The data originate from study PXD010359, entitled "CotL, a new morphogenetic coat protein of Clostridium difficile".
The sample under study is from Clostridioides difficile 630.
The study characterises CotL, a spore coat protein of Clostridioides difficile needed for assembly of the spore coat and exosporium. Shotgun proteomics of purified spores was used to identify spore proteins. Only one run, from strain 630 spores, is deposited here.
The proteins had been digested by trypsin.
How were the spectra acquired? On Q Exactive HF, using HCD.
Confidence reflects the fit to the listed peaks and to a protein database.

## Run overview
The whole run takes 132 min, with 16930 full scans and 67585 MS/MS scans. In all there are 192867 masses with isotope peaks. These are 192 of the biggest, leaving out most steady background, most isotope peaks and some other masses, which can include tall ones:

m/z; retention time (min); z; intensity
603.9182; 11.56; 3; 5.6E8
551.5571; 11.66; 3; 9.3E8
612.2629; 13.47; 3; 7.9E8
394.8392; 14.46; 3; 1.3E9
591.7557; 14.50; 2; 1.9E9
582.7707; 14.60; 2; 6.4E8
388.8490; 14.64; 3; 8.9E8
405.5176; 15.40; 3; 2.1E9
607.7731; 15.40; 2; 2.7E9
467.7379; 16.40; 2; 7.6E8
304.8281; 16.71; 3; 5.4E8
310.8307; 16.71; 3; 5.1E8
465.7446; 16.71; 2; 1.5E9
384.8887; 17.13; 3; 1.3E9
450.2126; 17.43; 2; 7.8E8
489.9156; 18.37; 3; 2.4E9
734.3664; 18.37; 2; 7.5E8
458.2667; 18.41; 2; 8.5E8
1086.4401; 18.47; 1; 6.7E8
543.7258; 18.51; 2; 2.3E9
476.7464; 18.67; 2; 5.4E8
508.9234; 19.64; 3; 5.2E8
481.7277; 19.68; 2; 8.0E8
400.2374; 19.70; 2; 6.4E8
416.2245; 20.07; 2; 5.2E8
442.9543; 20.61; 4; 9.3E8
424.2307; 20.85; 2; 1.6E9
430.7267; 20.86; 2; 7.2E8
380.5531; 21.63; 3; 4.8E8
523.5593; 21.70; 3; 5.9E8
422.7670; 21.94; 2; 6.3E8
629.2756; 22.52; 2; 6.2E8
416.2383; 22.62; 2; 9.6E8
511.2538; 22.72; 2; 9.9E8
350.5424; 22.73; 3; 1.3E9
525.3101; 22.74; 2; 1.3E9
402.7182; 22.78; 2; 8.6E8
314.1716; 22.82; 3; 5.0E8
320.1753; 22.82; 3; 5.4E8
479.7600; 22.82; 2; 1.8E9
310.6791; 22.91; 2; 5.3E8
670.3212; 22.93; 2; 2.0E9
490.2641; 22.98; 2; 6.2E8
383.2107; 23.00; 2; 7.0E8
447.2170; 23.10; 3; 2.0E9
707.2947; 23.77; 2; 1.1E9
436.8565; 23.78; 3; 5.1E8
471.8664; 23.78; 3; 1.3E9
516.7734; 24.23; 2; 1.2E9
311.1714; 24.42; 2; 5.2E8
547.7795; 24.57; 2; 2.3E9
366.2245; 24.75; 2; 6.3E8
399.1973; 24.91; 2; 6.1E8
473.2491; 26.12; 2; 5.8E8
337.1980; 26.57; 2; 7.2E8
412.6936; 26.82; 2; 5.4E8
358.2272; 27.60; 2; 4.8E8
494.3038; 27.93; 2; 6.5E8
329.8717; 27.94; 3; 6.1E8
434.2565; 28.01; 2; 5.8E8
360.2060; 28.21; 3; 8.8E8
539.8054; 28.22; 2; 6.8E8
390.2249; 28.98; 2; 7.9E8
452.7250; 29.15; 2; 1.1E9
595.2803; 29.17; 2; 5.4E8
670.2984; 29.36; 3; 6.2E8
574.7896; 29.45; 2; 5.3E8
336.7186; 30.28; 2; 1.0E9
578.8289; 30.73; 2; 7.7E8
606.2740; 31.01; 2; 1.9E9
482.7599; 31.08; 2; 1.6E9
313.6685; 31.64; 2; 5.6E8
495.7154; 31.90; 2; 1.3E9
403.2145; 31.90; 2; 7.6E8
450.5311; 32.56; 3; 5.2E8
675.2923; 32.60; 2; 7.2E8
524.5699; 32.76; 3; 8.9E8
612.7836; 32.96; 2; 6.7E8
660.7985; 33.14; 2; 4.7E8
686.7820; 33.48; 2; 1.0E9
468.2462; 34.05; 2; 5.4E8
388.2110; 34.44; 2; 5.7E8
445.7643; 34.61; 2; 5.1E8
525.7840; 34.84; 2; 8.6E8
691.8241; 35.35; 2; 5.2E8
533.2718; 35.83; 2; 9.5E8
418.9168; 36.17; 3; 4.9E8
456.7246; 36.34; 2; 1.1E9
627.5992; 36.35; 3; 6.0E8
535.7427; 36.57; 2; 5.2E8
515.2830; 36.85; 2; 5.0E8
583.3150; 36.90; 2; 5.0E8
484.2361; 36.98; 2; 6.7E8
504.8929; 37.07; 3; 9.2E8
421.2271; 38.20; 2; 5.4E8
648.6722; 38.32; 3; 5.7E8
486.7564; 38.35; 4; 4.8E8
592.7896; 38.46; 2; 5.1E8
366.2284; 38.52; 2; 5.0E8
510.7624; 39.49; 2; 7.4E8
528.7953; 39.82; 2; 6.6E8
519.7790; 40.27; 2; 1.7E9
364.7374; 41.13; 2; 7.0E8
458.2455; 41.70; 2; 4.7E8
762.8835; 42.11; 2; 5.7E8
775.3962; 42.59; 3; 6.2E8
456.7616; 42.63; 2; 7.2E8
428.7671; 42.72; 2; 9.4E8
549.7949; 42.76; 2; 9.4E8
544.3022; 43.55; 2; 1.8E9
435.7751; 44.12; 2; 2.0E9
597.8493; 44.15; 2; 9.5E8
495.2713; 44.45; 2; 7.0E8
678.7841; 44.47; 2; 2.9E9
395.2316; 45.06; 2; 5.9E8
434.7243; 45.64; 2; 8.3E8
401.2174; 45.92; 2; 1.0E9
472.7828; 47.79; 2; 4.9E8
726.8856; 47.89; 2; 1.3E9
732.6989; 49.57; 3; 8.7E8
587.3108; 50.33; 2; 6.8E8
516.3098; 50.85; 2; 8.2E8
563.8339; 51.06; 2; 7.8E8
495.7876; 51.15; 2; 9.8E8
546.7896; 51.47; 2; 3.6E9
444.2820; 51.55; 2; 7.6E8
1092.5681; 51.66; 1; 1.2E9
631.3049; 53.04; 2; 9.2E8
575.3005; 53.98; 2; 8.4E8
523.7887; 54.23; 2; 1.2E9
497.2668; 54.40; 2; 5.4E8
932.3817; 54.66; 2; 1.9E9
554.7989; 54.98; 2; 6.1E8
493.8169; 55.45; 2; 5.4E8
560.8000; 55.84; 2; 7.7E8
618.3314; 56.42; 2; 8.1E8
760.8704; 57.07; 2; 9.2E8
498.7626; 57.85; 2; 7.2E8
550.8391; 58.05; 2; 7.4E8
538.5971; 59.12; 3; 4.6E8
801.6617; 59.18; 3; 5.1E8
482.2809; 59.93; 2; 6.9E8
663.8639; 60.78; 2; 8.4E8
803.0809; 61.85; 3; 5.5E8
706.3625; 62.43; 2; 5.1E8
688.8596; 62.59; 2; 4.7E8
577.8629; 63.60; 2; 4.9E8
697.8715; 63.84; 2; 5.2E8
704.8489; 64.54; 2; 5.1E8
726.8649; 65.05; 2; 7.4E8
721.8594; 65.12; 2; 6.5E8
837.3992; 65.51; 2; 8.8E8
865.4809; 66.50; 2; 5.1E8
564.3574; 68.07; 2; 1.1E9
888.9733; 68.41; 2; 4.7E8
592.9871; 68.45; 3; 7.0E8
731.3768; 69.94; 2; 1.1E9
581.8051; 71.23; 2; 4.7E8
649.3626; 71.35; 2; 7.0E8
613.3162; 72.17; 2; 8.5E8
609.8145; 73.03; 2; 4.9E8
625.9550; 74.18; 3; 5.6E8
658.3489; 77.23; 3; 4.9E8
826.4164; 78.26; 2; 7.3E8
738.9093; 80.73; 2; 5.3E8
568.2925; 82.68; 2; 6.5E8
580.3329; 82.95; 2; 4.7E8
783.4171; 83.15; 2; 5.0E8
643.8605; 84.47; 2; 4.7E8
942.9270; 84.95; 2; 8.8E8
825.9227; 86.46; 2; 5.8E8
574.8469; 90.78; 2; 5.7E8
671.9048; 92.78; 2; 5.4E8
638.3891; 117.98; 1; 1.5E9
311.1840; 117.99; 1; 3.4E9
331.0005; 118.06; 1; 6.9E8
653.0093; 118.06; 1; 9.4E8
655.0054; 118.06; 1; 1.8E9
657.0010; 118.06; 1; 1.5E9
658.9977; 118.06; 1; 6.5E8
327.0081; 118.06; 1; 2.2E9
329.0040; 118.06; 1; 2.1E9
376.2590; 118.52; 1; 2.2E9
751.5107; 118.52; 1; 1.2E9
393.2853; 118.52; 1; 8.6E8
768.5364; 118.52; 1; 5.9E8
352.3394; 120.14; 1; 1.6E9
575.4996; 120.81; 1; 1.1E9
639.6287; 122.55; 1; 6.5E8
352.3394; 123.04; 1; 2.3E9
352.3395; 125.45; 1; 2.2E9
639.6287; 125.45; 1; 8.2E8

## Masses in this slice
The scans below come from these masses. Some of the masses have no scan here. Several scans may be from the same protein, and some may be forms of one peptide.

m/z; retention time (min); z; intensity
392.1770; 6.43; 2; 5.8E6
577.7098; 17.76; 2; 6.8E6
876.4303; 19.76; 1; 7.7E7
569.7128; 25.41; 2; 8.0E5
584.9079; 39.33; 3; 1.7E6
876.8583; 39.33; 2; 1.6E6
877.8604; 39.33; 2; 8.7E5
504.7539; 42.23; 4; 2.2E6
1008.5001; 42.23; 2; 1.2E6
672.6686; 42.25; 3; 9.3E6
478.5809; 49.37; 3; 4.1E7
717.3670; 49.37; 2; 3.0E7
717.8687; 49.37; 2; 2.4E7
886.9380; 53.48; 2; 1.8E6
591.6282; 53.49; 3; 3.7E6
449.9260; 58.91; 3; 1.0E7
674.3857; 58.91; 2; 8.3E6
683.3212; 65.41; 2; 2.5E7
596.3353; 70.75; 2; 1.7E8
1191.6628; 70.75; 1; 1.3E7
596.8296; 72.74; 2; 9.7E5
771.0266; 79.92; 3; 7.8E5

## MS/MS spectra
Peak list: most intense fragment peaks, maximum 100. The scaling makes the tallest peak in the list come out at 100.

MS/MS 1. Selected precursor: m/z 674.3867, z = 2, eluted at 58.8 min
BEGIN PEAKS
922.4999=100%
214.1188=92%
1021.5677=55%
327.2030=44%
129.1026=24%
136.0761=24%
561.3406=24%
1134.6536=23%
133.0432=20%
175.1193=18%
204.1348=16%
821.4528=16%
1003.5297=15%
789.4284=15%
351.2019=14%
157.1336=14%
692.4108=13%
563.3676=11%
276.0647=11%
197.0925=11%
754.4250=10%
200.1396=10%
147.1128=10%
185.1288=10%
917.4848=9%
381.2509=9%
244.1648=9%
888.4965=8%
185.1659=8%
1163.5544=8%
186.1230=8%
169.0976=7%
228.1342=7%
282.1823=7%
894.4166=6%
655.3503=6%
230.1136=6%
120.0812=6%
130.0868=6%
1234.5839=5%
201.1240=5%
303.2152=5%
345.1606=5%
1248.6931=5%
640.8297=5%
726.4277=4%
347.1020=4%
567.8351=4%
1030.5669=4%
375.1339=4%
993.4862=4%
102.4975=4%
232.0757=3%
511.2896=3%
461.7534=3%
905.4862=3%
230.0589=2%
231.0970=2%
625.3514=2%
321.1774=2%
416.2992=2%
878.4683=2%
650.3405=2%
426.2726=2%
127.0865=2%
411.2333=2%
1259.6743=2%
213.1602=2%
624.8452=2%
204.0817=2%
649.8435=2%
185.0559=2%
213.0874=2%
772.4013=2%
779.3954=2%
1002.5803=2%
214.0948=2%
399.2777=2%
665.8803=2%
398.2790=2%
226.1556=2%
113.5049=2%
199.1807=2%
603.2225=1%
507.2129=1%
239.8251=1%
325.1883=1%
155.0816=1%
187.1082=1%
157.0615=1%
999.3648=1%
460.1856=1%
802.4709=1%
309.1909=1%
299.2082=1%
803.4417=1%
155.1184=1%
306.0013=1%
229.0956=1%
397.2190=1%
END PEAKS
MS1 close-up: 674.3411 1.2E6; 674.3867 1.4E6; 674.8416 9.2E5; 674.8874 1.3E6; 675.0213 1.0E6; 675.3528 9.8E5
Peak labels: [(175.1193, "y1 +R"), (303.2152, "y2 +K"), (416.2992, "y3 +I"), (563.3676, "y4 +F"), (692.4108, "y5 +E"), (821.4528, "y6 +E"), (411.2333, "y6^2"), (922.4999, "y7 +T"), (461.7534, "y7^2"), (1021.5677, "y8 +V"), (511.2896, "y8^2"), (1134.6536, "y9 +L"), (567.8351, "y9^2"), (1248.6931, "y10 +N"), (214.1188, "b2 +VN"), (327.2030, "b3 +L"), (426.2726, "b4 +V"), (803.4417, "y6-H2O"), (197.0925, "b2-NH3"), (309.1909, "b3-H2O"), (186.1230, "a2"), (299.2082, "a3"), (398.2790, "a4"), (185.1659, "internal LV-CO"), (200.1396, "internal NL-CO"), (201.1240, "internal VT"), (213.0874, "internal TE-H2O"), (213.1602, "internal LV"), (228.1342, "internal NL"), (231.0970, "internal TE"), (507.2129, "internal TEEF"), (120.0812, "Imm-F")]
Proposed peptide: VNLVTEEFIKR, probability 99%

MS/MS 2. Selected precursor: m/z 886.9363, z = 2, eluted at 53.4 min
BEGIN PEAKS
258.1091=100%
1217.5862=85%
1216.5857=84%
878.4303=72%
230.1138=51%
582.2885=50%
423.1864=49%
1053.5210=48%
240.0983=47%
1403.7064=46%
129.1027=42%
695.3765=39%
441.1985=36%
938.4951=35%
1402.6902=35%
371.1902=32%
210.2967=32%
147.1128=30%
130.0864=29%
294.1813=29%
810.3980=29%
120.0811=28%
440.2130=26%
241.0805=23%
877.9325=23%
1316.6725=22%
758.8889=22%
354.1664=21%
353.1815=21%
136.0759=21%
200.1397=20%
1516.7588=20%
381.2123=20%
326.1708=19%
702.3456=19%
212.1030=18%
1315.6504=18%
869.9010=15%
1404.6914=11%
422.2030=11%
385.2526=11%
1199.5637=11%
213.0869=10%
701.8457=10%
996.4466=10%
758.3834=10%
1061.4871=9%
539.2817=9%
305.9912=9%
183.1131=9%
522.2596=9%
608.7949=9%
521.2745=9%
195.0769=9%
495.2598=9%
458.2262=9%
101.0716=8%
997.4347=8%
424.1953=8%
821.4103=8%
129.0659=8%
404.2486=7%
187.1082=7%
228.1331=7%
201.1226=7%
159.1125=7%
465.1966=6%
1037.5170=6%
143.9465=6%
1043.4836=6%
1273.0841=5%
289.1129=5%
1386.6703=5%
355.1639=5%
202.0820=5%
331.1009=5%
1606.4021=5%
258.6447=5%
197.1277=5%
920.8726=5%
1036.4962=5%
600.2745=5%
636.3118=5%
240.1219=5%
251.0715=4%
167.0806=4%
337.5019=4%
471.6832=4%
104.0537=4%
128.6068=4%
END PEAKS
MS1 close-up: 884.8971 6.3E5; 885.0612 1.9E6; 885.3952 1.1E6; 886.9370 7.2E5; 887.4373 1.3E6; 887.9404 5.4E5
Peak labels: [(147.1128, "y1 +K"), (294.1813, "y2 +F"), (381.2123, "y3 +S"), (495.2598, "y4 +N"), (582.2885, "y5 +S"), (695.3765, "y6 +I"), (810.3980, "y7 +D"), (938.4951, "y8 +K"), (1053.5210, "y9 +D"), (1216.5857, "y10 +Y"), (608.7949, "y10^2"), (1315.6504, "y11 +V"), (1402.6902, "y12 +S"), (701.8457, "y12^2"), (758.3834, "y13^2 +I"), (258.1091, "b2 +QE"), (371.1902, "b3 +I"), (458.2262, "b4 +S"), (129.1027, "y1-H2O"), (130.0864, "y1-NH3"), (1036.4962, "y9-NH3"), (1199.5637, "y10-NH3"), (240.0983, "b2-H2O"), (241.0805, "b2-NH3"), (353.1815, "b3-H2O"), (354.1664, "b3-NH3"), (440.2130, "b4-H2O"), (441.1985, "b4-NH3"), (539.2817, "b5-H2O"), (702.3456, "b6-H2O"), (1061.4871, "b9-NH3"), (101.0716, "a1"), (230.1138, "a2"), (877.9325, "parent-H2O^2"), (878.4303, "parent-NH3^2"), (159.1125, "internal SV-CO"), (183.1131, "internal IS-H2O"), (187.1082, "internal SV"), (201.1226, "internal IS"), (202.0820, "internal SN"), (289.1129, "internal SNS"), (465.1966, "internal SVYD"), (120.0811, "Imm-F"), (136.0759, "Imm-Y"), (1217.5862, "y10 M+1")]
Proposed peptide: QEISVYDKDISNSFK, probability 99%

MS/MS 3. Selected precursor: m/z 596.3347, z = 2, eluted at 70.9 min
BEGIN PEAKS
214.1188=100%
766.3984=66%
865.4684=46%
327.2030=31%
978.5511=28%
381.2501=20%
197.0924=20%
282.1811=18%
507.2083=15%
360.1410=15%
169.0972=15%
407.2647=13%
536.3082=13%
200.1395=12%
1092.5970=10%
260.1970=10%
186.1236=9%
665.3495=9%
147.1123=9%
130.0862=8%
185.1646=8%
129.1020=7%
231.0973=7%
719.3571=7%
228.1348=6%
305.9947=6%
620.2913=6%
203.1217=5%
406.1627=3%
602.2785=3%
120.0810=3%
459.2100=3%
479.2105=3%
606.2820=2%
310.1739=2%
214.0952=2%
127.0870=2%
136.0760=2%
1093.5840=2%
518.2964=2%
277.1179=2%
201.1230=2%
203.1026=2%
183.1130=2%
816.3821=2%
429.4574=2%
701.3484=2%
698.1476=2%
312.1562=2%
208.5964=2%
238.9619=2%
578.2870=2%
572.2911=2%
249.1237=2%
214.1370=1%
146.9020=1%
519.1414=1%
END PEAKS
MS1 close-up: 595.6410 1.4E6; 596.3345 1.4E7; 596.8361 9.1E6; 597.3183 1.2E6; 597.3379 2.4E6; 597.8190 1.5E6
Compared with scan 1, this peptide measures about 156.10 Da lighter. Recurring here: scan 1's b2 and b3. Shifted by that mass: that scan's y2 to 147.1123 (y1 here), y3 to 260.1970 (y2 here), y4 to 407.2647 (y3 here), y5 to 536.3082 (y4 here), y6 to 665.3495 (y5 here).
Peak labels: [(147.1123, "y1 +K"), (260.1970, "y2 +I"), (407.2647, "y3 +F"), (536.3082, "y4 +E"), (665.3495, "y5 +E"), (766.3984, "y6 +T"), (865.4684, "y7 +V"), (978.5511, "y8 +L"), (1092.5970, "y9 +N"), (214.1188, "b2 +VN"), (327.2030, "b3 +L"), (129.1020, "y1-H2O"), (130.0862, "y1-NH3"), (518.2964, "y4-H2O"), (197.0924, "b2-NH3"), (310.1739, "b3-NH3"), (186.1236, "a2"), (183.1130, "internal VT-H2O"), (200.1395, "internal NL-CO"), (201.1230, "internal VT"), (203.1026, "internal TE-CO"), (228.1348, "internal NL"), (231.0973, "internal TE"), (249.1237, "internal EF-CO"), (277.1179, "internal EF"), (360.1410, "internal TEE"), (406.1627, "internal EEF"), (459.2100, "internal VTEE"), (507.2083, "internal TEEF"), (120.0810, "Imm-F")]
Proposed peptide: VNLVTEEFIK, probability 99%

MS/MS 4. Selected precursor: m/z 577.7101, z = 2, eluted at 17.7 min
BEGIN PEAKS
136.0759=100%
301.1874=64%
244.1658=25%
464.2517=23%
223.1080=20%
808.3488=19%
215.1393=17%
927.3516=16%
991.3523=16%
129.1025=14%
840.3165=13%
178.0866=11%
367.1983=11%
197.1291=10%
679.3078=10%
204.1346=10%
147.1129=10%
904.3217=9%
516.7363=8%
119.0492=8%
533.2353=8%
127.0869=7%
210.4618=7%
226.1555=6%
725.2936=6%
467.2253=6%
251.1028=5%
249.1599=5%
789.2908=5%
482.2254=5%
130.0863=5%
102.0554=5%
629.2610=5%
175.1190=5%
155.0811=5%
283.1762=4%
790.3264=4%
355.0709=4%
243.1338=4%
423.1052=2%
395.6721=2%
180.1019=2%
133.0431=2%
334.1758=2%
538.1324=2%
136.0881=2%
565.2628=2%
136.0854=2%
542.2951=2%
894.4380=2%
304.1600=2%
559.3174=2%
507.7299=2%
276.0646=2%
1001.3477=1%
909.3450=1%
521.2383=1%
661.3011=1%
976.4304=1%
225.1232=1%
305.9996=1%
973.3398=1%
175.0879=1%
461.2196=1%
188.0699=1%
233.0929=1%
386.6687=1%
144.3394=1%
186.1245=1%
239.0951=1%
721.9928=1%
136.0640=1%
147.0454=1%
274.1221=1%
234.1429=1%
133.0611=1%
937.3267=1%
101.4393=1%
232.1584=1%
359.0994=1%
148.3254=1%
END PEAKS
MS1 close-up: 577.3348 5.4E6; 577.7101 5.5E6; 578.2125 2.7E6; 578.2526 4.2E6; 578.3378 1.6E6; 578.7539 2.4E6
Peak labels: [(147.1129, "y1 +K"), (204.1346, "y2 +G"), (367.1983, "y3 +Y"), (482.2254, "y4 +D"), (629.2610, "y5 +M[+15.9949]"), (789.2908, "y6 +C[+57.0215]"), (904.3217, "y7 +D"), (991.3523, "y8 +S"), (251.1028, "b2 +YS"), (129.1025, "y1-H2O"), (130.0863, "y1-NH3"), (186.1245, "y2-H2O"), (565.2628, "y5-CH4SO"), (725.2936, "y6-CH4SO"), (840.3165, "y7-CH4SO"), (927.3516, "y8-CH4SO"), (973.3398, "y8-H2O"), (233.0929, "b2-H2O"), (223.1080, "a2"), (133.0431, "Imm-C(cam)"), (136.0759, "Imm-Y")]
Proposed peptide: YSDC[+57.0215]M[+15.9949]DYGK, probability 99%

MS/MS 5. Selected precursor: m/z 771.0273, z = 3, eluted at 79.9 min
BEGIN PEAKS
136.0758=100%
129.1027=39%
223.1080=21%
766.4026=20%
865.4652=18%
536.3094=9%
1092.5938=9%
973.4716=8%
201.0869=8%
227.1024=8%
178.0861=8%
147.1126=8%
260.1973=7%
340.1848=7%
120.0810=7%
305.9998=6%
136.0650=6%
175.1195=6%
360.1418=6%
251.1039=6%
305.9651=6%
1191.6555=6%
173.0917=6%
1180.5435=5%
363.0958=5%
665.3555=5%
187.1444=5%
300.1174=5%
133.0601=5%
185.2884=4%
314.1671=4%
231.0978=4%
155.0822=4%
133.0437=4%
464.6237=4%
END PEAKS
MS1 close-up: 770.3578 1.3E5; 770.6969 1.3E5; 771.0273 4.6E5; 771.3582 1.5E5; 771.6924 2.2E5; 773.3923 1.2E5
Compared with scan 3, this peptide measures about 1119.41 Da heavier. Recurring here: scan 3's y1, y2, y4, y5, y6, y7 and y9.
Peak labels: [(147.1126, "y1 +K"), (260.1973, "y2 +I"), (536.3094, "y4 +EF"), (665.3555, "y5 +E"), (766.4026, "y6 +T"), (865.4652, "y7 +V"), (1092.5938, "y9 +NL"), (1191.6555, "y10 +V"), (973.4716, "y16^2"), (251.1039, "b2 +YS"), (129.1027, "y1-H2O"), (223.1080, "a2"), (231.0978, "internal TE"), (360.1418, "internal TEE"), (363.0958, "internal SDC[+57.0215]"), (120.0810, "Imm-F"), (133.0437, "Imm-C(cam)"), (136.0758, "Imm-Y")]
Proposed peptide: YSDC[+57.0215]MDYGKVNLVTEEFIK, probability 99%

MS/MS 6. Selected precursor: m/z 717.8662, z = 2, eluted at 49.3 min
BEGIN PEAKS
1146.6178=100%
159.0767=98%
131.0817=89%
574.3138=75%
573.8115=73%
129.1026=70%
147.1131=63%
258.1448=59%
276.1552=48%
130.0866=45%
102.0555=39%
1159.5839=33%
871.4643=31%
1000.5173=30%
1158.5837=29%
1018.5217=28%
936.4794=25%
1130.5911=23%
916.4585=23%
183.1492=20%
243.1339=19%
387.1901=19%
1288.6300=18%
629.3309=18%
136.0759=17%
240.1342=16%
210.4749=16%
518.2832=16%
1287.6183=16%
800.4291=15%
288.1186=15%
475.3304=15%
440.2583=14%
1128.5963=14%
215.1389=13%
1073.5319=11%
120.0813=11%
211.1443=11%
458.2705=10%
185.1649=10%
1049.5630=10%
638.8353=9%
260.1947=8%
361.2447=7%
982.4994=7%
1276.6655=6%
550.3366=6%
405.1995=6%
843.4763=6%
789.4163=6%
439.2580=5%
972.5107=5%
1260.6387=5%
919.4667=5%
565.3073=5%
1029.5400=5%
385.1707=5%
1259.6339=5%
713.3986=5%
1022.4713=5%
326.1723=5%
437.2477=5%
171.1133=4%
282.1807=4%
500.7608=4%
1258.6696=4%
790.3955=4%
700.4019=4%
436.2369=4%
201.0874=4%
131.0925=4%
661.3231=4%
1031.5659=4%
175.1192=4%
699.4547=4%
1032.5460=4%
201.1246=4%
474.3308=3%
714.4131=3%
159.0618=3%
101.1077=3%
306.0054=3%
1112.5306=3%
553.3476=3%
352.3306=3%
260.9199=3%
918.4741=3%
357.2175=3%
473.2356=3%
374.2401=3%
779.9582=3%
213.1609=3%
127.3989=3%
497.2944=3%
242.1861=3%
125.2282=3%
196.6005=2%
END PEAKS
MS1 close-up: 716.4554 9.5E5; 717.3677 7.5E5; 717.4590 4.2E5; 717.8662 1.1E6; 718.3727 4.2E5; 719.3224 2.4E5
Peak labels: [(147.1131, "y1 +K"), (276.1552, "y2 +E"), (405.1995, "y3 +E"), (518.2832, "y4 +I"), (789.4163, "y6 +RD"), (936.4794, "y7 +F"), (1049.5630, "y8 +I"), (1146.6178, "y9 +P"), (573.8115, "y9^2"), (159.0767, "b2 +SA"), (288.1186, "b3 +E"), (385.1707, "b4 +P"), (916.4585, "b8"), (1029.5400, "b9 +I"), (1158.5837, "b10 +E"), (1287.6183, "b11 +E"), (129.1026, "y1-H2O"), (130.0866, "y1-NH3"), (258.1448, "y2-H2O"), (387.1901, "y3-H2O"), (918.4741, "y7-H2O"), (1031.5659, "y8-H2O"), (1032.5460, "y8-NH3"), (1128.5963, "y9-H2O"), (629.3309, "y10-H2O^2"), (131.0817, "a2"), (1130.5911, "a10"), (1259.6339, "a11"), (183.1492, "internal PI-CO"), (201.0874, "internal AE"), (211.1443, "internal PI"), (215.1389, "internal IE-CO"), (243.1339, "internal IE"), (101.1077, "Imm-K"), (102.0555, "Imm-E"), (120.0813, "Imm-F"), (574.3138, "y9^2 M+1"), (1159.5839, "b10 M+1"), (1260.6387, "a11 M+1"), (1288.6300, "b11 M+1")]
Proposed peptide: SAEPIFRDIEEK via the M+1 peak, probability 99%

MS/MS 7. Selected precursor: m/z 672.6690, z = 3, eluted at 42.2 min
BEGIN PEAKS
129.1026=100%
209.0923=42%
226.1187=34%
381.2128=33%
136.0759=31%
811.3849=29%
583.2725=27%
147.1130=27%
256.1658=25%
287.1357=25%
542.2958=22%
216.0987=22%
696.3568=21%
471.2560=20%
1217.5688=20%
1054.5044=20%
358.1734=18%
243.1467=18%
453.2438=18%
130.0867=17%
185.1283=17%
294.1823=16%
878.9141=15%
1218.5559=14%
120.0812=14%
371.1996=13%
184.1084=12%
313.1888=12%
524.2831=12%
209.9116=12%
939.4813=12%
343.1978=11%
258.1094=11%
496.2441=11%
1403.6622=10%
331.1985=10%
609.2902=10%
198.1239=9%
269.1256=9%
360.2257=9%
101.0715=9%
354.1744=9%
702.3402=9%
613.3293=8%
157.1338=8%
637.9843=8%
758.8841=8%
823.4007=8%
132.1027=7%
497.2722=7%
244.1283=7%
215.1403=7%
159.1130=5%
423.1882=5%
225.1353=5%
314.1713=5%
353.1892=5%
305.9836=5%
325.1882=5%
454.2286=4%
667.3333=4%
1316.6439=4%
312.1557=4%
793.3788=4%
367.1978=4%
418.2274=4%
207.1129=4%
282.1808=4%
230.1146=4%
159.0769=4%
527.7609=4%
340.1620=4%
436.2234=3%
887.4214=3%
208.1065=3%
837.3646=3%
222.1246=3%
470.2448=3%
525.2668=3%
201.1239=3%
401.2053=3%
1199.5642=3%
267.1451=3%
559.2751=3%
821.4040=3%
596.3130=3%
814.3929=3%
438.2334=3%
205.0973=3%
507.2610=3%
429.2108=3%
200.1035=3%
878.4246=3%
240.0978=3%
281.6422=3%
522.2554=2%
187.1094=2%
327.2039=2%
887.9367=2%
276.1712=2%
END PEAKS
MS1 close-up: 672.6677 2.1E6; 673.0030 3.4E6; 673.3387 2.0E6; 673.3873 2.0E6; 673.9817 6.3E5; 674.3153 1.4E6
Compared with scan 2, this peptide measures about 243.13 Da heavier. The peaks in common include scan 2's y1, y2 and y3. Shifted by that mass, divided by the ion's charge: scan 2's y12^2 to 823.4007 (y14^2 here).
Peak labels: [(147.1130, "y1 +K"), (294.1823, "y2 +F"), (381.2128, "y3 +S"), (496.2441, "y4 +N[+0.9840]"), (583.2725, "y5 +S"), (696.3568, "y6 +I"), (811.3849, "y7 +D"), (939.4813, "y8 +K"), (470.2448, "y8^2"), (1054.5044, "y9 +D"), (527.7609, "y9^2"), (1217.5688, "y10 +Y"), (609.2902, "y10^2"), (1316.6439, "y11 +V"), (1403.6622, "y12 +S"), (702.3402, "y12^2"), (758.8841, "y13^2 +I"), (823.4007, "y14^2 +E"), (887.4214, "y15^2 +Q"), (243.1467, "b2 +NK"), (371.1996, "b3 +Q"), (613.3293, "b5 +EI"), (129.1026, "y1-H2O"), (130.0867, "y1-NH3"), (276.1712, "y2-H2O"), (793.3788, "y7-H2O"), (1199.5642, "y10-H2O"), (814.3929, "y14-H2O^2"), (878.4246, "y15-H2O^2"), (878.9141, "y15-NH3^2"), (225.1353, "b2-H2O"), (226.1187, "b2-NH3"), (353.1892, "b3-H2O"), (354.1744, "b3-NH3"), (596.3130, "b5-NH3"), (159.1130, "internal SV-CO"), (187.1094, "internal SV"), (201.1239, "internal IS"), (230.1146, "internal QE-CO"), (240.0978, "internal QE-H2O"), (244.1283, "internal DK"), (258.1094, "internal QE"), (101.0715, "Imm-Q"), (120.0812, "Imm-F"), (136.0759, "Imm-Y")]
Proposed peptide: NKQEISVYDKDISN[+0.9840]SFK, probability 99%

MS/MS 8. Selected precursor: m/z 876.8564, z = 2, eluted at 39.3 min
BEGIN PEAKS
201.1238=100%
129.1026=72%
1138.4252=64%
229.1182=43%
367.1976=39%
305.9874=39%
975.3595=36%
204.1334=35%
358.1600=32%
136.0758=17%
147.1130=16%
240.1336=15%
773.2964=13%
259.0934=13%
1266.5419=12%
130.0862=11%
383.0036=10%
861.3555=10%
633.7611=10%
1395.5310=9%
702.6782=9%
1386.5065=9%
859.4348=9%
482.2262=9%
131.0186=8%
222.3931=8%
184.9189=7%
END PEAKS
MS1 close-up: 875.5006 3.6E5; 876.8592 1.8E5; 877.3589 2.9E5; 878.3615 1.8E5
Compared with scan 4, this peptide measures about 598.29 Da heavier. Recurring here: scan 4's y1, y2, y3 and y4.
Peak labels: [(147.1130, "y1 +K"), (204.1334, "y2 +G"), (367.1976, "y3 +Y"), (482.2262, "y4 +D"), (773.2964, "y6 +C[+57.0215]M"), (975.3595, "y8 +SD"), (1138.4252, "y9 +Y"), (633.7611, "y10^2 +K"), (1395.5310, "y11 +E"), (229.1182, "b2 +DI"), (358.1600, "b3 +E"), (1386.5065, "b11"), (129.1026, "y1-H2O"), (130.0862, "y1-NH3"), (201.1238, "a2"), (259.0934, "internal EE"), (136.0758, "Imm-Y")]
Proposed peptide: DIEEKYSDC[+57.0215]MDYGK, probability 99%

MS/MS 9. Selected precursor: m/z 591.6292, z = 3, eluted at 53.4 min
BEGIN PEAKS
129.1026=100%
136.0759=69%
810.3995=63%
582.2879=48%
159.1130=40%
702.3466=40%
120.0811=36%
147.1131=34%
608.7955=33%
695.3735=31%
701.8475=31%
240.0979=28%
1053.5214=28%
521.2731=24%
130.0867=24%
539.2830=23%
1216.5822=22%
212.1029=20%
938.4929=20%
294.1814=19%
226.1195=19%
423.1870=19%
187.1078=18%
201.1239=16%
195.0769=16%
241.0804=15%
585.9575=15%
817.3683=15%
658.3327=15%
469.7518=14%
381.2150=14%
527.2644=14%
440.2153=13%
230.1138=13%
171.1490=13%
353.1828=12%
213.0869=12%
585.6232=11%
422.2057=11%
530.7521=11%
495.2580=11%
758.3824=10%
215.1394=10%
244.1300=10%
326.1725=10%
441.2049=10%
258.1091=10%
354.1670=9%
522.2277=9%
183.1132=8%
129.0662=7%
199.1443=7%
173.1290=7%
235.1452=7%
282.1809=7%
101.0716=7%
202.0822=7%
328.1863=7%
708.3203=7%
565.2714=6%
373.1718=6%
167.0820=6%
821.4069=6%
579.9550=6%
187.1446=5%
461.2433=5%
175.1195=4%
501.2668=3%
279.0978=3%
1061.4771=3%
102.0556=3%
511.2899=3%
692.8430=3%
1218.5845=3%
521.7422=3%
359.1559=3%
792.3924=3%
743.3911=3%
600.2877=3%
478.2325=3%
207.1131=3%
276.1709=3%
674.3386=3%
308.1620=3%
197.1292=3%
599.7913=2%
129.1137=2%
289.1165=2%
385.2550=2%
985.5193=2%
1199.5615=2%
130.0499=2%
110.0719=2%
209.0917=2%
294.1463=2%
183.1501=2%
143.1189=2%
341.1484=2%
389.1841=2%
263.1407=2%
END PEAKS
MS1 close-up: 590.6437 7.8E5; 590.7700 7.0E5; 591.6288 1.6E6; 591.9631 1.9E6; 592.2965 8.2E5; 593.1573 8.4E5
The same neutral mass as scan 2, in a different charge state and at about the same time. Recurring here: scan 2's y6, y7, y8, y9, y10, y10^2, y12^2 and y13^2.
Peak labels: [(147.1131, "y1 +K"), (294.1814, "y2 +F"), (381.2150, "y3 +S"), (495.2580, "y4 +N"), (582.2879, "y5 +S"), (695.3735, "y6 +I"), (810.3995, "y7 +D"), (938.4929, "y8 +K"), (469.7518, "y8^2"), (1053.5214, "y9 +D"), (527.2644, "y9^2"), (1216.5822, "y10 +Y"), (608.7955, "y10^2"), (658.3327, "y11^2 +V"), (701.8475, "y12^2 +S"), (758.3824, "y13^2 +I"), (258.1091, "b2 +QE"), (129.1026, "y1-H2O"), (130.0867, "y1-NH3"), (276.1709, "y2-H2O"), (478.2325, "y4-NH3"), (792.3924, "y7-H2O"), (1199.5615, "y10-NH3"), (599.7913, "y10-H2O^2"), (600.2877, "y10-NH3^2"), (692.8430, "y12-H2O^2"), (240.0979, "b2-H2O"), (241.0804, "b2-NH3"), (353.1828, "b3-H2O"), (354.1670, "b3-NH3"), (440.2153, "b4-H2O"), (539.2830, "b5-H2O"), (702.3466, "b6-H2O"), (817.3683, "b7-H2O"), (1061.4771, "b9-NH3"), (530.7521, "b9-H2O^2"), (101.0716, "a1"), (230.1138, "a2"), (585.6232, "parent-H2O^3"), (585.9575, "parent-NH3^3"), (159.1130, "internal SV-CO"), (173.1290, "internal IS-CO"), (183.1132, "internal IS-H2O"), (187.1078, "internal SV"), (201.1239, "internal IS"), (202.0822, "internal SN"), (235.1452, "internal VY-CO"), (244.1300, "internal DK"), (263.1407, "internal VY"), (279.0978, "internal YD"), (289.1165, "internal SNS"), (359.1559, "internal DKD"), (102.0556, "Imm-E"), (120.0811, "Imm-F"), (136.0759, "Imm-Y")]
Proposed peptide: QEISVYDKDISNSFK, probability 99%

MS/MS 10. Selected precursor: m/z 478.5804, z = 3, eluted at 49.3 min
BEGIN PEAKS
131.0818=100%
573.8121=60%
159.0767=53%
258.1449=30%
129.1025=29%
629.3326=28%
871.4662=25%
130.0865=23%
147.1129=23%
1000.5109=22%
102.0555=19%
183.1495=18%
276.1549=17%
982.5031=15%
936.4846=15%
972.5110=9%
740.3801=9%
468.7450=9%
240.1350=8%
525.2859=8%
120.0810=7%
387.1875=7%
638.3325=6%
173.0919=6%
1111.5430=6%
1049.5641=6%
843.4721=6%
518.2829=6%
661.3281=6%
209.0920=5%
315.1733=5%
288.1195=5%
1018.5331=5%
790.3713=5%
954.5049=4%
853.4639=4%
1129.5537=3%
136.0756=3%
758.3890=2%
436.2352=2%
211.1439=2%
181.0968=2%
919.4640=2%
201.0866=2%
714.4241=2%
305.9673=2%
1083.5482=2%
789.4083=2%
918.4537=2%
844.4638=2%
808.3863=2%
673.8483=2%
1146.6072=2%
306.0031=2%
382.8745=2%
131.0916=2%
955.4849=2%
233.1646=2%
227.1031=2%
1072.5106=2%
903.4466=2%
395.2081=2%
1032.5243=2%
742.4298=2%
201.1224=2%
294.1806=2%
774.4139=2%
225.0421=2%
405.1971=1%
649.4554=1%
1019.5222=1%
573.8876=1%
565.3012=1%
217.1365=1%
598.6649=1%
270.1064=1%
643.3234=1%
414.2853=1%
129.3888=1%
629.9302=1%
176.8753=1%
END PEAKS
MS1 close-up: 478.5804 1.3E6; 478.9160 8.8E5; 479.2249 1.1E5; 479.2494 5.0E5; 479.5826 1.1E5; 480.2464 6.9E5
Peak labels: [(147.1129, "y1 +K"), (276.1549, "y2 +E"), (405.1971, "y3 +E"), (518.2829, "y4 +I"), (789.4083, "y6 +RD"), (395.2081, "y6^2"), (936.4846, "y7 +F"), (468.7450, "y7^2"), (1049.5641, "y8 +I"), (525.2859, "y8^2"), (1146.6072, "y9 +P"), (573.8121, "y9^2"), (382.8745, "y9^3"), (638.3325, "y10^2 +E"), (673.8483, "y11^2 +A"), (159.0767, "b2 +SA"), (288.1195, "b3 +E"), (129.1025, "y1-H2O"), (130.0865, "y1-NH3"), (258.1449, "y2-H2O"), (387.1875, "y3-H2O"), (919.4640, "y7-NH3"), (1032.5243, "y8-NH3"), (565.3012, "y9-NH3^2"), (629.3326, "y10-H2O^2"), (270.1064, "b3-H2O"), (131.0818, "a2"), (173.0919, "internal AE-CO"), (183.1495, "internal PI-CO"), (201.0866, "internal AE"), (209.0920, "internal EP-H2O"), (211.1439, "internal PI"), (227.1031, "internal EP"), (742.4298, "internal PIFRDI"), (102.0555, "Imm-E"), (120.0810, "Imm-F"), (131.0916, "y1-NH3 M+1")]
Proposed peptide: SAEPIFRDIEEK, probability 99%

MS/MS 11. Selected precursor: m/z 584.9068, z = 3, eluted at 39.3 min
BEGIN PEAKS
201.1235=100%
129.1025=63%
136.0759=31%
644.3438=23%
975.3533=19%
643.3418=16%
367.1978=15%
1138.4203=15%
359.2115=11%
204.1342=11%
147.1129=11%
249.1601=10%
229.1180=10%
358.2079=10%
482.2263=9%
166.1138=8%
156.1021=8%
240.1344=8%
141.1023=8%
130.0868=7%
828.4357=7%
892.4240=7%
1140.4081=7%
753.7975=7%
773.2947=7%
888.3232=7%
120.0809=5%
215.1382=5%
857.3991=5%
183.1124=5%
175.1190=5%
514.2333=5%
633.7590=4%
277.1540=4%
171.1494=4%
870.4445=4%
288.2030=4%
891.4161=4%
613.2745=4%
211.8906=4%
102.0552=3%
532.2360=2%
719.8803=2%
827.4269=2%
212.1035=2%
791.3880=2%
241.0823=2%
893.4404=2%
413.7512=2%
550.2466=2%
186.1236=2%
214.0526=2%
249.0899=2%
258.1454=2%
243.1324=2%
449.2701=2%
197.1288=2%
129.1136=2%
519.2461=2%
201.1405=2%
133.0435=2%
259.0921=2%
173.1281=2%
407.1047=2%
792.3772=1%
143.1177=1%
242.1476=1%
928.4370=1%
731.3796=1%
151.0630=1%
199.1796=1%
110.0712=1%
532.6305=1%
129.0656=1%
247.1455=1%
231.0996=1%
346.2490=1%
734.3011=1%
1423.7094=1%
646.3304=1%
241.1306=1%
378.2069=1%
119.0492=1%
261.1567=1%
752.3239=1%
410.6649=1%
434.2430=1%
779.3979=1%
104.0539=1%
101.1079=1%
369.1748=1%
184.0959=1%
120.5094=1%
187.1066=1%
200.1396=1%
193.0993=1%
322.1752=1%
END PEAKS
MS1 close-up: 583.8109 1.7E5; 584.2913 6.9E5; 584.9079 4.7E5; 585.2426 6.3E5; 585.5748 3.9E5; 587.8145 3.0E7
The same neutral mass as scan 8, in a different charge state and at about the same time. Shared peaks include that scan's y1, y2, y3, y4, y6, y8, y9 and y10^2.
Peak labels: [(147.1129, "y1 +K"), (204.1342, "y2 +G"), (367.1978, "y3 +Y"), (482.2263, "y4 +D"), (773.2947, "y6 +C[+57.0215]M"), (888.3232, "y7 +D"), (975.3533, "y8 +S"), (1138.4203, "y9 +Y"), (633.7590, "y10^2 +K"), (229.1180, "b2 +DI"), (129.1025, "y1-H2O"), (130.0868, "y1-NH3"), (186.1236, "y2-H2O"), (187.1066, "y2-NH3"), (753.7975, "y12-H2O^2"), (201.1235, "a2"), (215.1382, "internal IE-CO"), (231.0996, "internal EE-CO"), (240.1344, "internal EK-H2O"), (241.0823, "internal EE-H2O"), (243.1324, "internal IE"), (258.1454, "internal EK"), (259.0921, "internal EE"), (407.1047, "internal DC[+57.0215]M"), (101.1079, "Imm-K"), (102.0552, "Imm-E"), (104.0539, "Imm-M"), (133.0435, "Imm-C(cam)"), (136.0759, "Imm-Y")]
Proposed peptide: DIEEKYSDC[+57.0215]MDYGK, probability 99%

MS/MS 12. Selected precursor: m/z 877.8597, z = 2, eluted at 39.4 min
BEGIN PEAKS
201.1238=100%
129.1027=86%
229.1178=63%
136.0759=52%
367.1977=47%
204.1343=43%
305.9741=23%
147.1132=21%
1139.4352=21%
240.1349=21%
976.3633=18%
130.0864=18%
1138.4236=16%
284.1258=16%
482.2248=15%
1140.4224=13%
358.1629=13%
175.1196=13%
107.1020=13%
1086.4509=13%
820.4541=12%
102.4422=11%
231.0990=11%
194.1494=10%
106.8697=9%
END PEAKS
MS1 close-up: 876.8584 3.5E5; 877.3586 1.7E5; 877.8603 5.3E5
Peak labels: [(147.1132, "y1 +K"), (204.1343, "y2 +G"), (367.1977, "y3 +Y"), (482.2248, "y4 +D"), (1138.4236, "y9"), (229.1178, "b2 +DI"), (358.1629, "b3 +E"), (129.1027, "y1-H2O"), (130.0864, "y1-NH3"), (201.1238, "a2"), (136.0759, "Imm-Y"), (1139.4352, "y9 M+1")]
Proposed peptide: DIEEKYSDC[+57.0215]MDYGK via the M+2 peak, probability 99%

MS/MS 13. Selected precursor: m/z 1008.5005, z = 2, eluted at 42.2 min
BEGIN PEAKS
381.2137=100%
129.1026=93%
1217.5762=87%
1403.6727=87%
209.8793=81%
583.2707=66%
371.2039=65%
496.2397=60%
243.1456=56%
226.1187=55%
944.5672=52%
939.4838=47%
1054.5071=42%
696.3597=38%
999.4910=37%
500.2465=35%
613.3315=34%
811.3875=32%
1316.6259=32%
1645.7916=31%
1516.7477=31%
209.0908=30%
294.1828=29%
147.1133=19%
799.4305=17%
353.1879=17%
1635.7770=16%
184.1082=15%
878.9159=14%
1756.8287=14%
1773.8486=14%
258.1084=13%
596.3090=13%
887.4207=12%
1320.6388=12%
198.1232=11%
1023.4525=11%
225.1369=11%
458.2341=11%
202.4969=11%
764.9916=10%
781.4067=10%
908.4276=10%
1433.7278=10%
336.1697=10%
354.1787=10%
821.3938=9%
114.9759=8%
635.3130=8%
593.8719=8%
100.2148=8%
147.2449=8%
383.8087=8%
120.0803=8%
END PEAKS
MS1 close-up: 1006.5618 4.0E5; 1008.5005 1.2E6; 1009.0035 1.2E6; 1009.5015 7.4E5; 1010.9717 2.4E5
Same neutral mass as scan 7, at another charge and at about the same time. Shared peaks include scan 7's y6, y7, y8, y9, y10, y11, y12 and y15^2.
Peak labels: [(147.1133, "y1 +K"), (294.1828, "y2 +F"), (381.2137, "y3 +S"), (496.2397, "y4 +N[+0.9840]"), (583.2707, "y5 +S"), (696.3597, "y6 +I"), (811.3875, "y7 +D"), (939.4838, "y8 +K"), (1054.5071, "y9 +D"), (1217.5762, "y10 +Y"), (1316.6259, "y11 +V"), (1403.6727, "y12 +S"), (1516.7477, "y13 +I"), (1645.7916, "y14 +E"), (1773.8486, "y15 +Q"), (887.4207, "y15^2"), (243.1456, "b2 +NK"), (371.2039, "b3 +Q"), (500.2465, "b4 +E"), (613.3315, "b5 +I"), (799.4305, "b7 +SV"), (1320.6388, "b11"), (1433.7278, "b12 +I"), (1635.7770, "b14 +SN[+0.9840]"), (129.1026, "y1-H2O"), (1756.8287, "y15-NH3"), (878.9159, "y15-NH3^2"), (225.1369, "b2-H2O"), (226.1187, "b2-NH3"), (353.1879, "b3-H2O"), (354.1787, "b3-NH3"), (596.3090, "b5-NH3"), (781.4067, "b7-H2O"), (999.4910, "parent-H2O^2"), (258.1084, "internal QE"), (120.0803, "Imm-F")]
Proposed peptide: NKQEISVYDKDISN[+0.9840]SFK, probability 99%

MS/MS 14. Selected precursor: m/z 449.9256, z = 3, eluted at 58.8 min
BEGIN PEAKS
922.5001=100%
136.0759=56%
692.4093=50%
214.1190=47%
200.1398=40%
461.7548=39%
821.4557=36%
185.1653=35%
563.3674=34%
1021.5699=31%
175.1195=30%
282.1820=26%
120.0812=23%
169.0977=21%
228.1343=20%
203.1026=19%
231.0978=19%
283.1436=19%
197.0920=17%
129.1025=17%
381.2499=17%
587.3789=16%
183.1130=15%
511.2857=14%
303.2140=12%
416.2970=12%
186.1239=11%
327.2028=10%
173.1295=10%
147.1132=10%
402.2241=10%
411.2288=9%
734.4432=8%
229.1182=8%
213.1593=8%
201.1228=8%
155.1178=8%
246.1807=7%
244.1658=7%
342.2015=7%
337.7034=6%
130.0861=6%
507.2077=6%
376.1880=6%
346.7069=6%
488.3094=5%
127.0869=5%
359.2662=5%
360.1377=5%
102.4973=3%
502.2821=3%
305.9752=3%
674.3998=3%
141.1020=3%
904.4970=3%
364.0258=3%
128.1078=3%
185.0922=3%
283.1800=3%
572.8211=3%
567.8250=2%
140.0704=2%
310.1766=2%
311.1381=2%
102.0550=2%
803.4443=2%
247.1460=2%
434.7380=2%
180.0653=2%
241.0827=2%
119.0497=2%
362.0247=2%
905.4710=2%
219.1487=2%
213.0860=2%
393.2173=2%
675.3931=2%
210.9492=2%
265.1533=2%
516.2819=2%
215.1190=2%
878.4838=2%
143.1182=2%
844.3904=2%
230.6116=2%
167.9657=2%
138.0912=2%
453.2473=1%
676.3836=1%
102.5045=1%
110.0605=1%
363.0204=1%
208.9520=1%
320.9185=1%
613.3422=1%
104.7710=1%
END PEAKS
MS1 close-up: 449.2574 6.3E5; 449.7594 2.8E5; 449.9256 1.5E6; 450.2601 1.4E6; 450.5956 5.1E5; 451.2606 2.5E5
The same neutral mass as scan 1, in a different charge state and at about the same time. Recurring here: scan 1's y5, y6, y6^2, y7, y7^2, y8, y8^2 and y9^2.
Peak labels: [(175.1195, "y1 +R"), (303.2140, "y2 +K"), (416.2970, "y3 +I"), (563.3674, "y4 +F"), (282.1820, "y4^2"), (692.4093, "y5 +E"), (346.7069, "y5^2"), (821.4557, "y6 +E"), (411.2288, "y6^2"), (922.5001, "y7 +T"), (461.7548, "y7^2"), (1021.5699, "y8 +V"), (511.2857, "y8^2"), (567.8250, "y9^2 +L"), (214.1190, "b2 +VN"), (327.2028, "b3 +L"), (200.1398, "y3-NH3^2"), (674.3998, "y5-H2O"), (675.3931, "y5-NH3"), (337.7034, "y5-H2O^2"), (803.4443, "y6-H2O"), (402.2241, "y6-H2O^2"), (904.4970, "y7-H2O"), (905.4710, "y7-NH3"), (453.2473, "y7-NH3^2"), (502.2821, "y8-H2O^2"), (197.0920, "b2-NH3"), (310.1766, "b3-NH3"), (186.1239, "a2"), (173.1295, "internal VT-CO"), (183.1130, "internal VT-H2O"), (185.1653, "internal LV-CO"), (201.1228, "internal VT"), (203.1026, "internal TE-CO"), (213.0860, "internal TE-H2O"), (213.1593, "internal LV"), (228.1343, "internal NL"), (231.0978, "internal TE"), (360.1377, "internal TEE"), (507.2077, "internal TEEF"), (102.0550, "Imm-E"), (120.0812, "Imm-F")]
Proposed peptide: VNLVTEEFIKR, probability 99%
Apparently also in the isolation window: YFVEIVK [z=2] - y1 147.1132, y2 246.1807, b2 311.1381, y3 359.2662, y4 488.3094, y5 587.3789, y6 734.4432

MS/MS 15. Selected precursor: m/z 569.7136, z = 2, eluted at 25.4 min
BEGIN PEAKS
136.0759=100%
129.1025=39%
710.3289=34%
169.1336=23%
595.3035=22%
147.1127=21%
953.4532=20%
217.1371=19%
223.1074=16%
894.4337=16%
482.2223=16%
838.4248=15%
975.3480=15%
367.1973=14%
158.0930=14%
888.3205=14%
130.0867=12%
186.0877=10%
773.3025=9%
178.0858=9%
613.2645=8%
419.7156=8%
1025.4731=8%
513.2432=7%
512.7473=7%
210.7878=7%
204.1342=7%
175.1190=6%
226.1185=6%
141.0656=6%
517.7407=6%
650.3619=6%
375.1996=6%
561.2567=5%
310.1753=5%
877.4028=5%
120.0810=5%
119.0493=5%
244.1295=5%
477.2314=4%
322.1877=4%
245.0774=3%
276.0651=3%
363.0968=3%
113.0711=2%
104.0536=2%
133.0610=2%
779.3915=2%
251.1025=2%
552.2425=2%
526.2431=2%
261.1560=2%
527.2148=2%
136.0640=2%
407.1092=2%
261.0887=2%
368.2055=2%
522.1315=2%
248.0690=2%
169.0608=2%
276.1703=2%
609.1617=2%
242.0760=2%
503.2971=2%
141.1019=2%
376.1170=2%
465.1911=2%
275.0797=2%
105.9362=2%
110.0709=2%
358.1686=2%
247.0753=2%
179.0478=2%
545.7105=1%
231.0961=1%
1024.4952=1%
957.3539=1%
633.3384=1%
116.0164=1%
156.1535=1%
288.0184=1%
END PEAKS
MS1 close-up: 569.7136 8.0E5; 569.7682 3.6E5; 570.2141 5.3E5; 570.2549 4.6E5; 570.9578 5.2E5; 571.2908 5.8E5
Compared with scan 4, the neutral mass is about 15.99 Da lighter. The peaks in common include scan 4's b2, y1, y2, y3 and y4. Moved by the same mass: that scan's y5 to 613.2645, y6 to 773.3025, y7 to 888.3205, y8 to 975.3480.
Peak labels: [(147.1127, "y1 +K"), (204.1342, "y2 +G"), (367.1973, "y3 +Y"), (482.2223, "y4 +D"), (613.2645, "y5 +M"), (773.3025, "y6 +C[+57.0215]"), (888.3205, "y7 +D"), (975.3480, "y8 +S"), (251.1025, "b2 +YS"), (129.1025, "y1-H2O"), (130.0867, "y1-NH3"), (223.1074, "a2"), (363.0968, "internal SDC[+57.0215]"), (522.1315, "internal DC[+57.0215]MD"), (104.0536, "Imm-M"), (136.0759, "Imm-Y")]
Proposed peptide: YSDC[+57.0215]MDYGK, probability 99%
Apparently also in the isolation window: NADKDIC[+57.0215]FR [z=2] - y1 175.1190, b2 186.0877, y2 322.1877, y4 595.3035, y5 710.3289, y6 838.4248, y7 953.4532

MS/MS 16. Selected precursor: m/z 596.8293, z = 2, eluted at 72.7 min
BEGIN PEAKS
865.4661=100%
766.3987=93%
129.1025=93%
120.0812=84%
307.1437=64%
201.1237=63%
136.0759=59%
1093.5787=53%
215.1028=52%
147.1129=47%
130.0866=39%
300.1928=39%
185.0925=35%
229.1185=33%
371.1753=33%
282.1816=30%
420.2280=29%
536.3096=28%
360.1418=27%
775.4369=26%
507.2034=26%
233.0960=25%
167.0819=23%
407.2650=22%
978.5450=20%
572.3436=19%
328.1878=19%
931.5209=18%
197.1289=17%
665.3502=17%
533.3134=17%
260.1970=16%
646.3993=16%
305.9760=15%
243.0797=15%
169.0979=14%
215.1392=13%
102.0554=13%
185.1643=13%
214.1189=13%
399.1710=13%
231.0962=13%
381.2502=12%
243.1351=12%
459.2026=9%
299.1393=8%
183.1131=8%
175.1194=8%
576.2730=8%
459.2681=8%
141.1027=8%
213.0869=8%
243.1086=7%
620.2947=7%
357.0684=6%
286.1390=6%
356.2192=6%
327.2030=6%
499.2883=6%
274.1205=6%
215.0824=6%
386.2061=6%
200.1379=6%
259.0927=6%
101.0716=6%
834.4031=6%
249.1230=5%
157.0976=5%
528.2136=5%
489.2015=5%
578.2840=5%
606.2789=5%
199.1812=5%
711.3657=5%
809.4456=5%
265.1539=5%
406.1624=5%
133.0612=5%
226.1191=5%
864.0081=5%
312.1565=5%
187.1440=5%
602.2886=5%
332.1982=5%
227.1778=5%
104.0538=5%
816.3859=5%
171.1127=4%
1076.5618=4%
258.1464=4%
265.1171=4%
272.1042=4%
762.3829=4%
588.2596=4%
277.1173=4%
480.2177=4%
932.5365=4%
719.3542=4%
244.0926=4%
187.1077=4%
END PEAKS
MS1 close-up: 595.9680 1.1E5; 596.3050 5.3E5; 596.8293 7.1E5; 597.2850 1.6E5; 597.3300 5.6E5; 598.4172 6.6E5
Against scan 3, the neutral mass is about 0.99 Da heavier. Recurring here: that scan's y1, y2, y3, y4, y5, y6, y7 and y8. Moved by the same mass: that scan's b2 to 215.1028, b3 to 328.1878, y9 to 1093.5787.
Peak labels: [(147.1129, "y1 +K"), (260.1970, "y2 +I"), (407.2650, "y3 +F"), (536.3096, "y4 +E"), (665.3502, "y5 +E"), (766.3987, "y6 +T"), (865.4661, "y7 +V"), (978.5450, "y8 +L"), (1093.5787, "y9 +N[+0.9840]"), (215.1028, "b2 +VN[+0.9840]"), (328.1878, "b3 +L"), (129.1025, "y1-H2O"), (130.0866, "y1-NH3"), (1076.5618, "y9-NH3"), (187.1077, "a2"), (300.1928, "a3"), (360.1418, "internal TEE"), (406.1624, "internal EEF"), (102.0554, "Imm-E"), (120.0812, "Imm-F")]
Proposed peptide: VN[+0.9840]LVTEEFIK, probability 99%

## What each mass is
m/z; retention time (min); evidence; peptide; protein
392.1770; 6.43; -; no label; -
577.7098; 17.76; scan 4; YSDC[+57.0215]M[+15.9949]DYGK; ATP/GTP-binding protein (Q180E2)
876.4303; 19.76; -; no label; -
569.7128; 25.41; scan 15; YSDC[+57.0215]MDYGK; ATP/GTP-binding protein (Q180E2)
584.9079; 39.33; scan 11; DIEEKYSDC[+57.0215]MDYGK; ATP/GTP-binding protein (Q180E2)
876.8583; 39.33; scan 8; DIEEKYSDC[+57.0215]MDYGK; ATP/GTP-binding protein (Q180E2)
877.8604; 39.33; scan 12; DIEEKYSDC[+57.0215]MDYGK via the M+2 peak; ATP/GTP-binding protein (Q180E2)
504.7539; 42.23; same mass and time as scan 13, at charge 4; NKQEISVYDKDISN[+0.9840]SFK; ATP/GTP-binding protein (Q180E2)
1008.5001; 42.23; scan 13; NKQEISVYDKDISN[+0.9840]SFK; ATP/GTP-binding protein (Q180E2)
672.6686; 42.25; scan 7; NKQEISVYDKDISN[+0.9840]SFK; ATP/GTP-binding protein (Q180E2)
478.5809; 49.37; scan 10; SAEPIFRDIEEK; ATP/GTP-binding protein (Q180E2)
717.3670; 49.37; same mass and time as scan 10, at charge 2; SAEPIFRDIEEK; ATP/GTP-binding protein (Q180E2)
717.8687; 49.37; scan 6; SAEPIFRDIEEK via the M+1 peak; ATP/GTP-binding protein (Q180E2)
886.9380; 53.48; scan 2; QEISVYDKDISNSFK; ATP/GTP-binding protein (Q180E2)
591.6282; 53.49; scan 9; QEISVYDKDISNSFK; ATP/GTP-binding protein (Q180E2)
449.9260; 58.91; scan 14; VNLVTEEFIKR; ATP/GTP-binding protein (Q180E2)
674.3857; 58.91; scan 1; VNLVTEEFIKR; ATP/GTP-binding protein (Q180E2)
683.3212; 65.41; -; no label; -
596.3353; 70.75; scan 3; VNLVTEEFIK; ATP/GTP-binding protein (Q180E2)
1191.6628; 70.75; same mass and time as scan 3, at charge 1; VNLVTEEFIK; ATP/GTP-binding protein (Q180E2)
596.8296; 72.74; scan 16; VN[+0.9840]LVTEEFIK; ATP/GTP-binding protein (Q180E2)
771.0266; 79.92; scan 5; YSDC[+57.0215]MDYGKVNLVTEEFIK; ATP/GTP-binding protein (Q180E2)

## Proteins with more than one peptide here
- Scans 1, 2, 3, 4, 5, 6, 7, 8, 9, 10, 11, 12, 13, 14, 15 and 16: 8 peptides of ATP/GTP-binding protein (CD630_32980, Q180E2). These scans cover residues 121-137 and 145-176 of its 359 residues.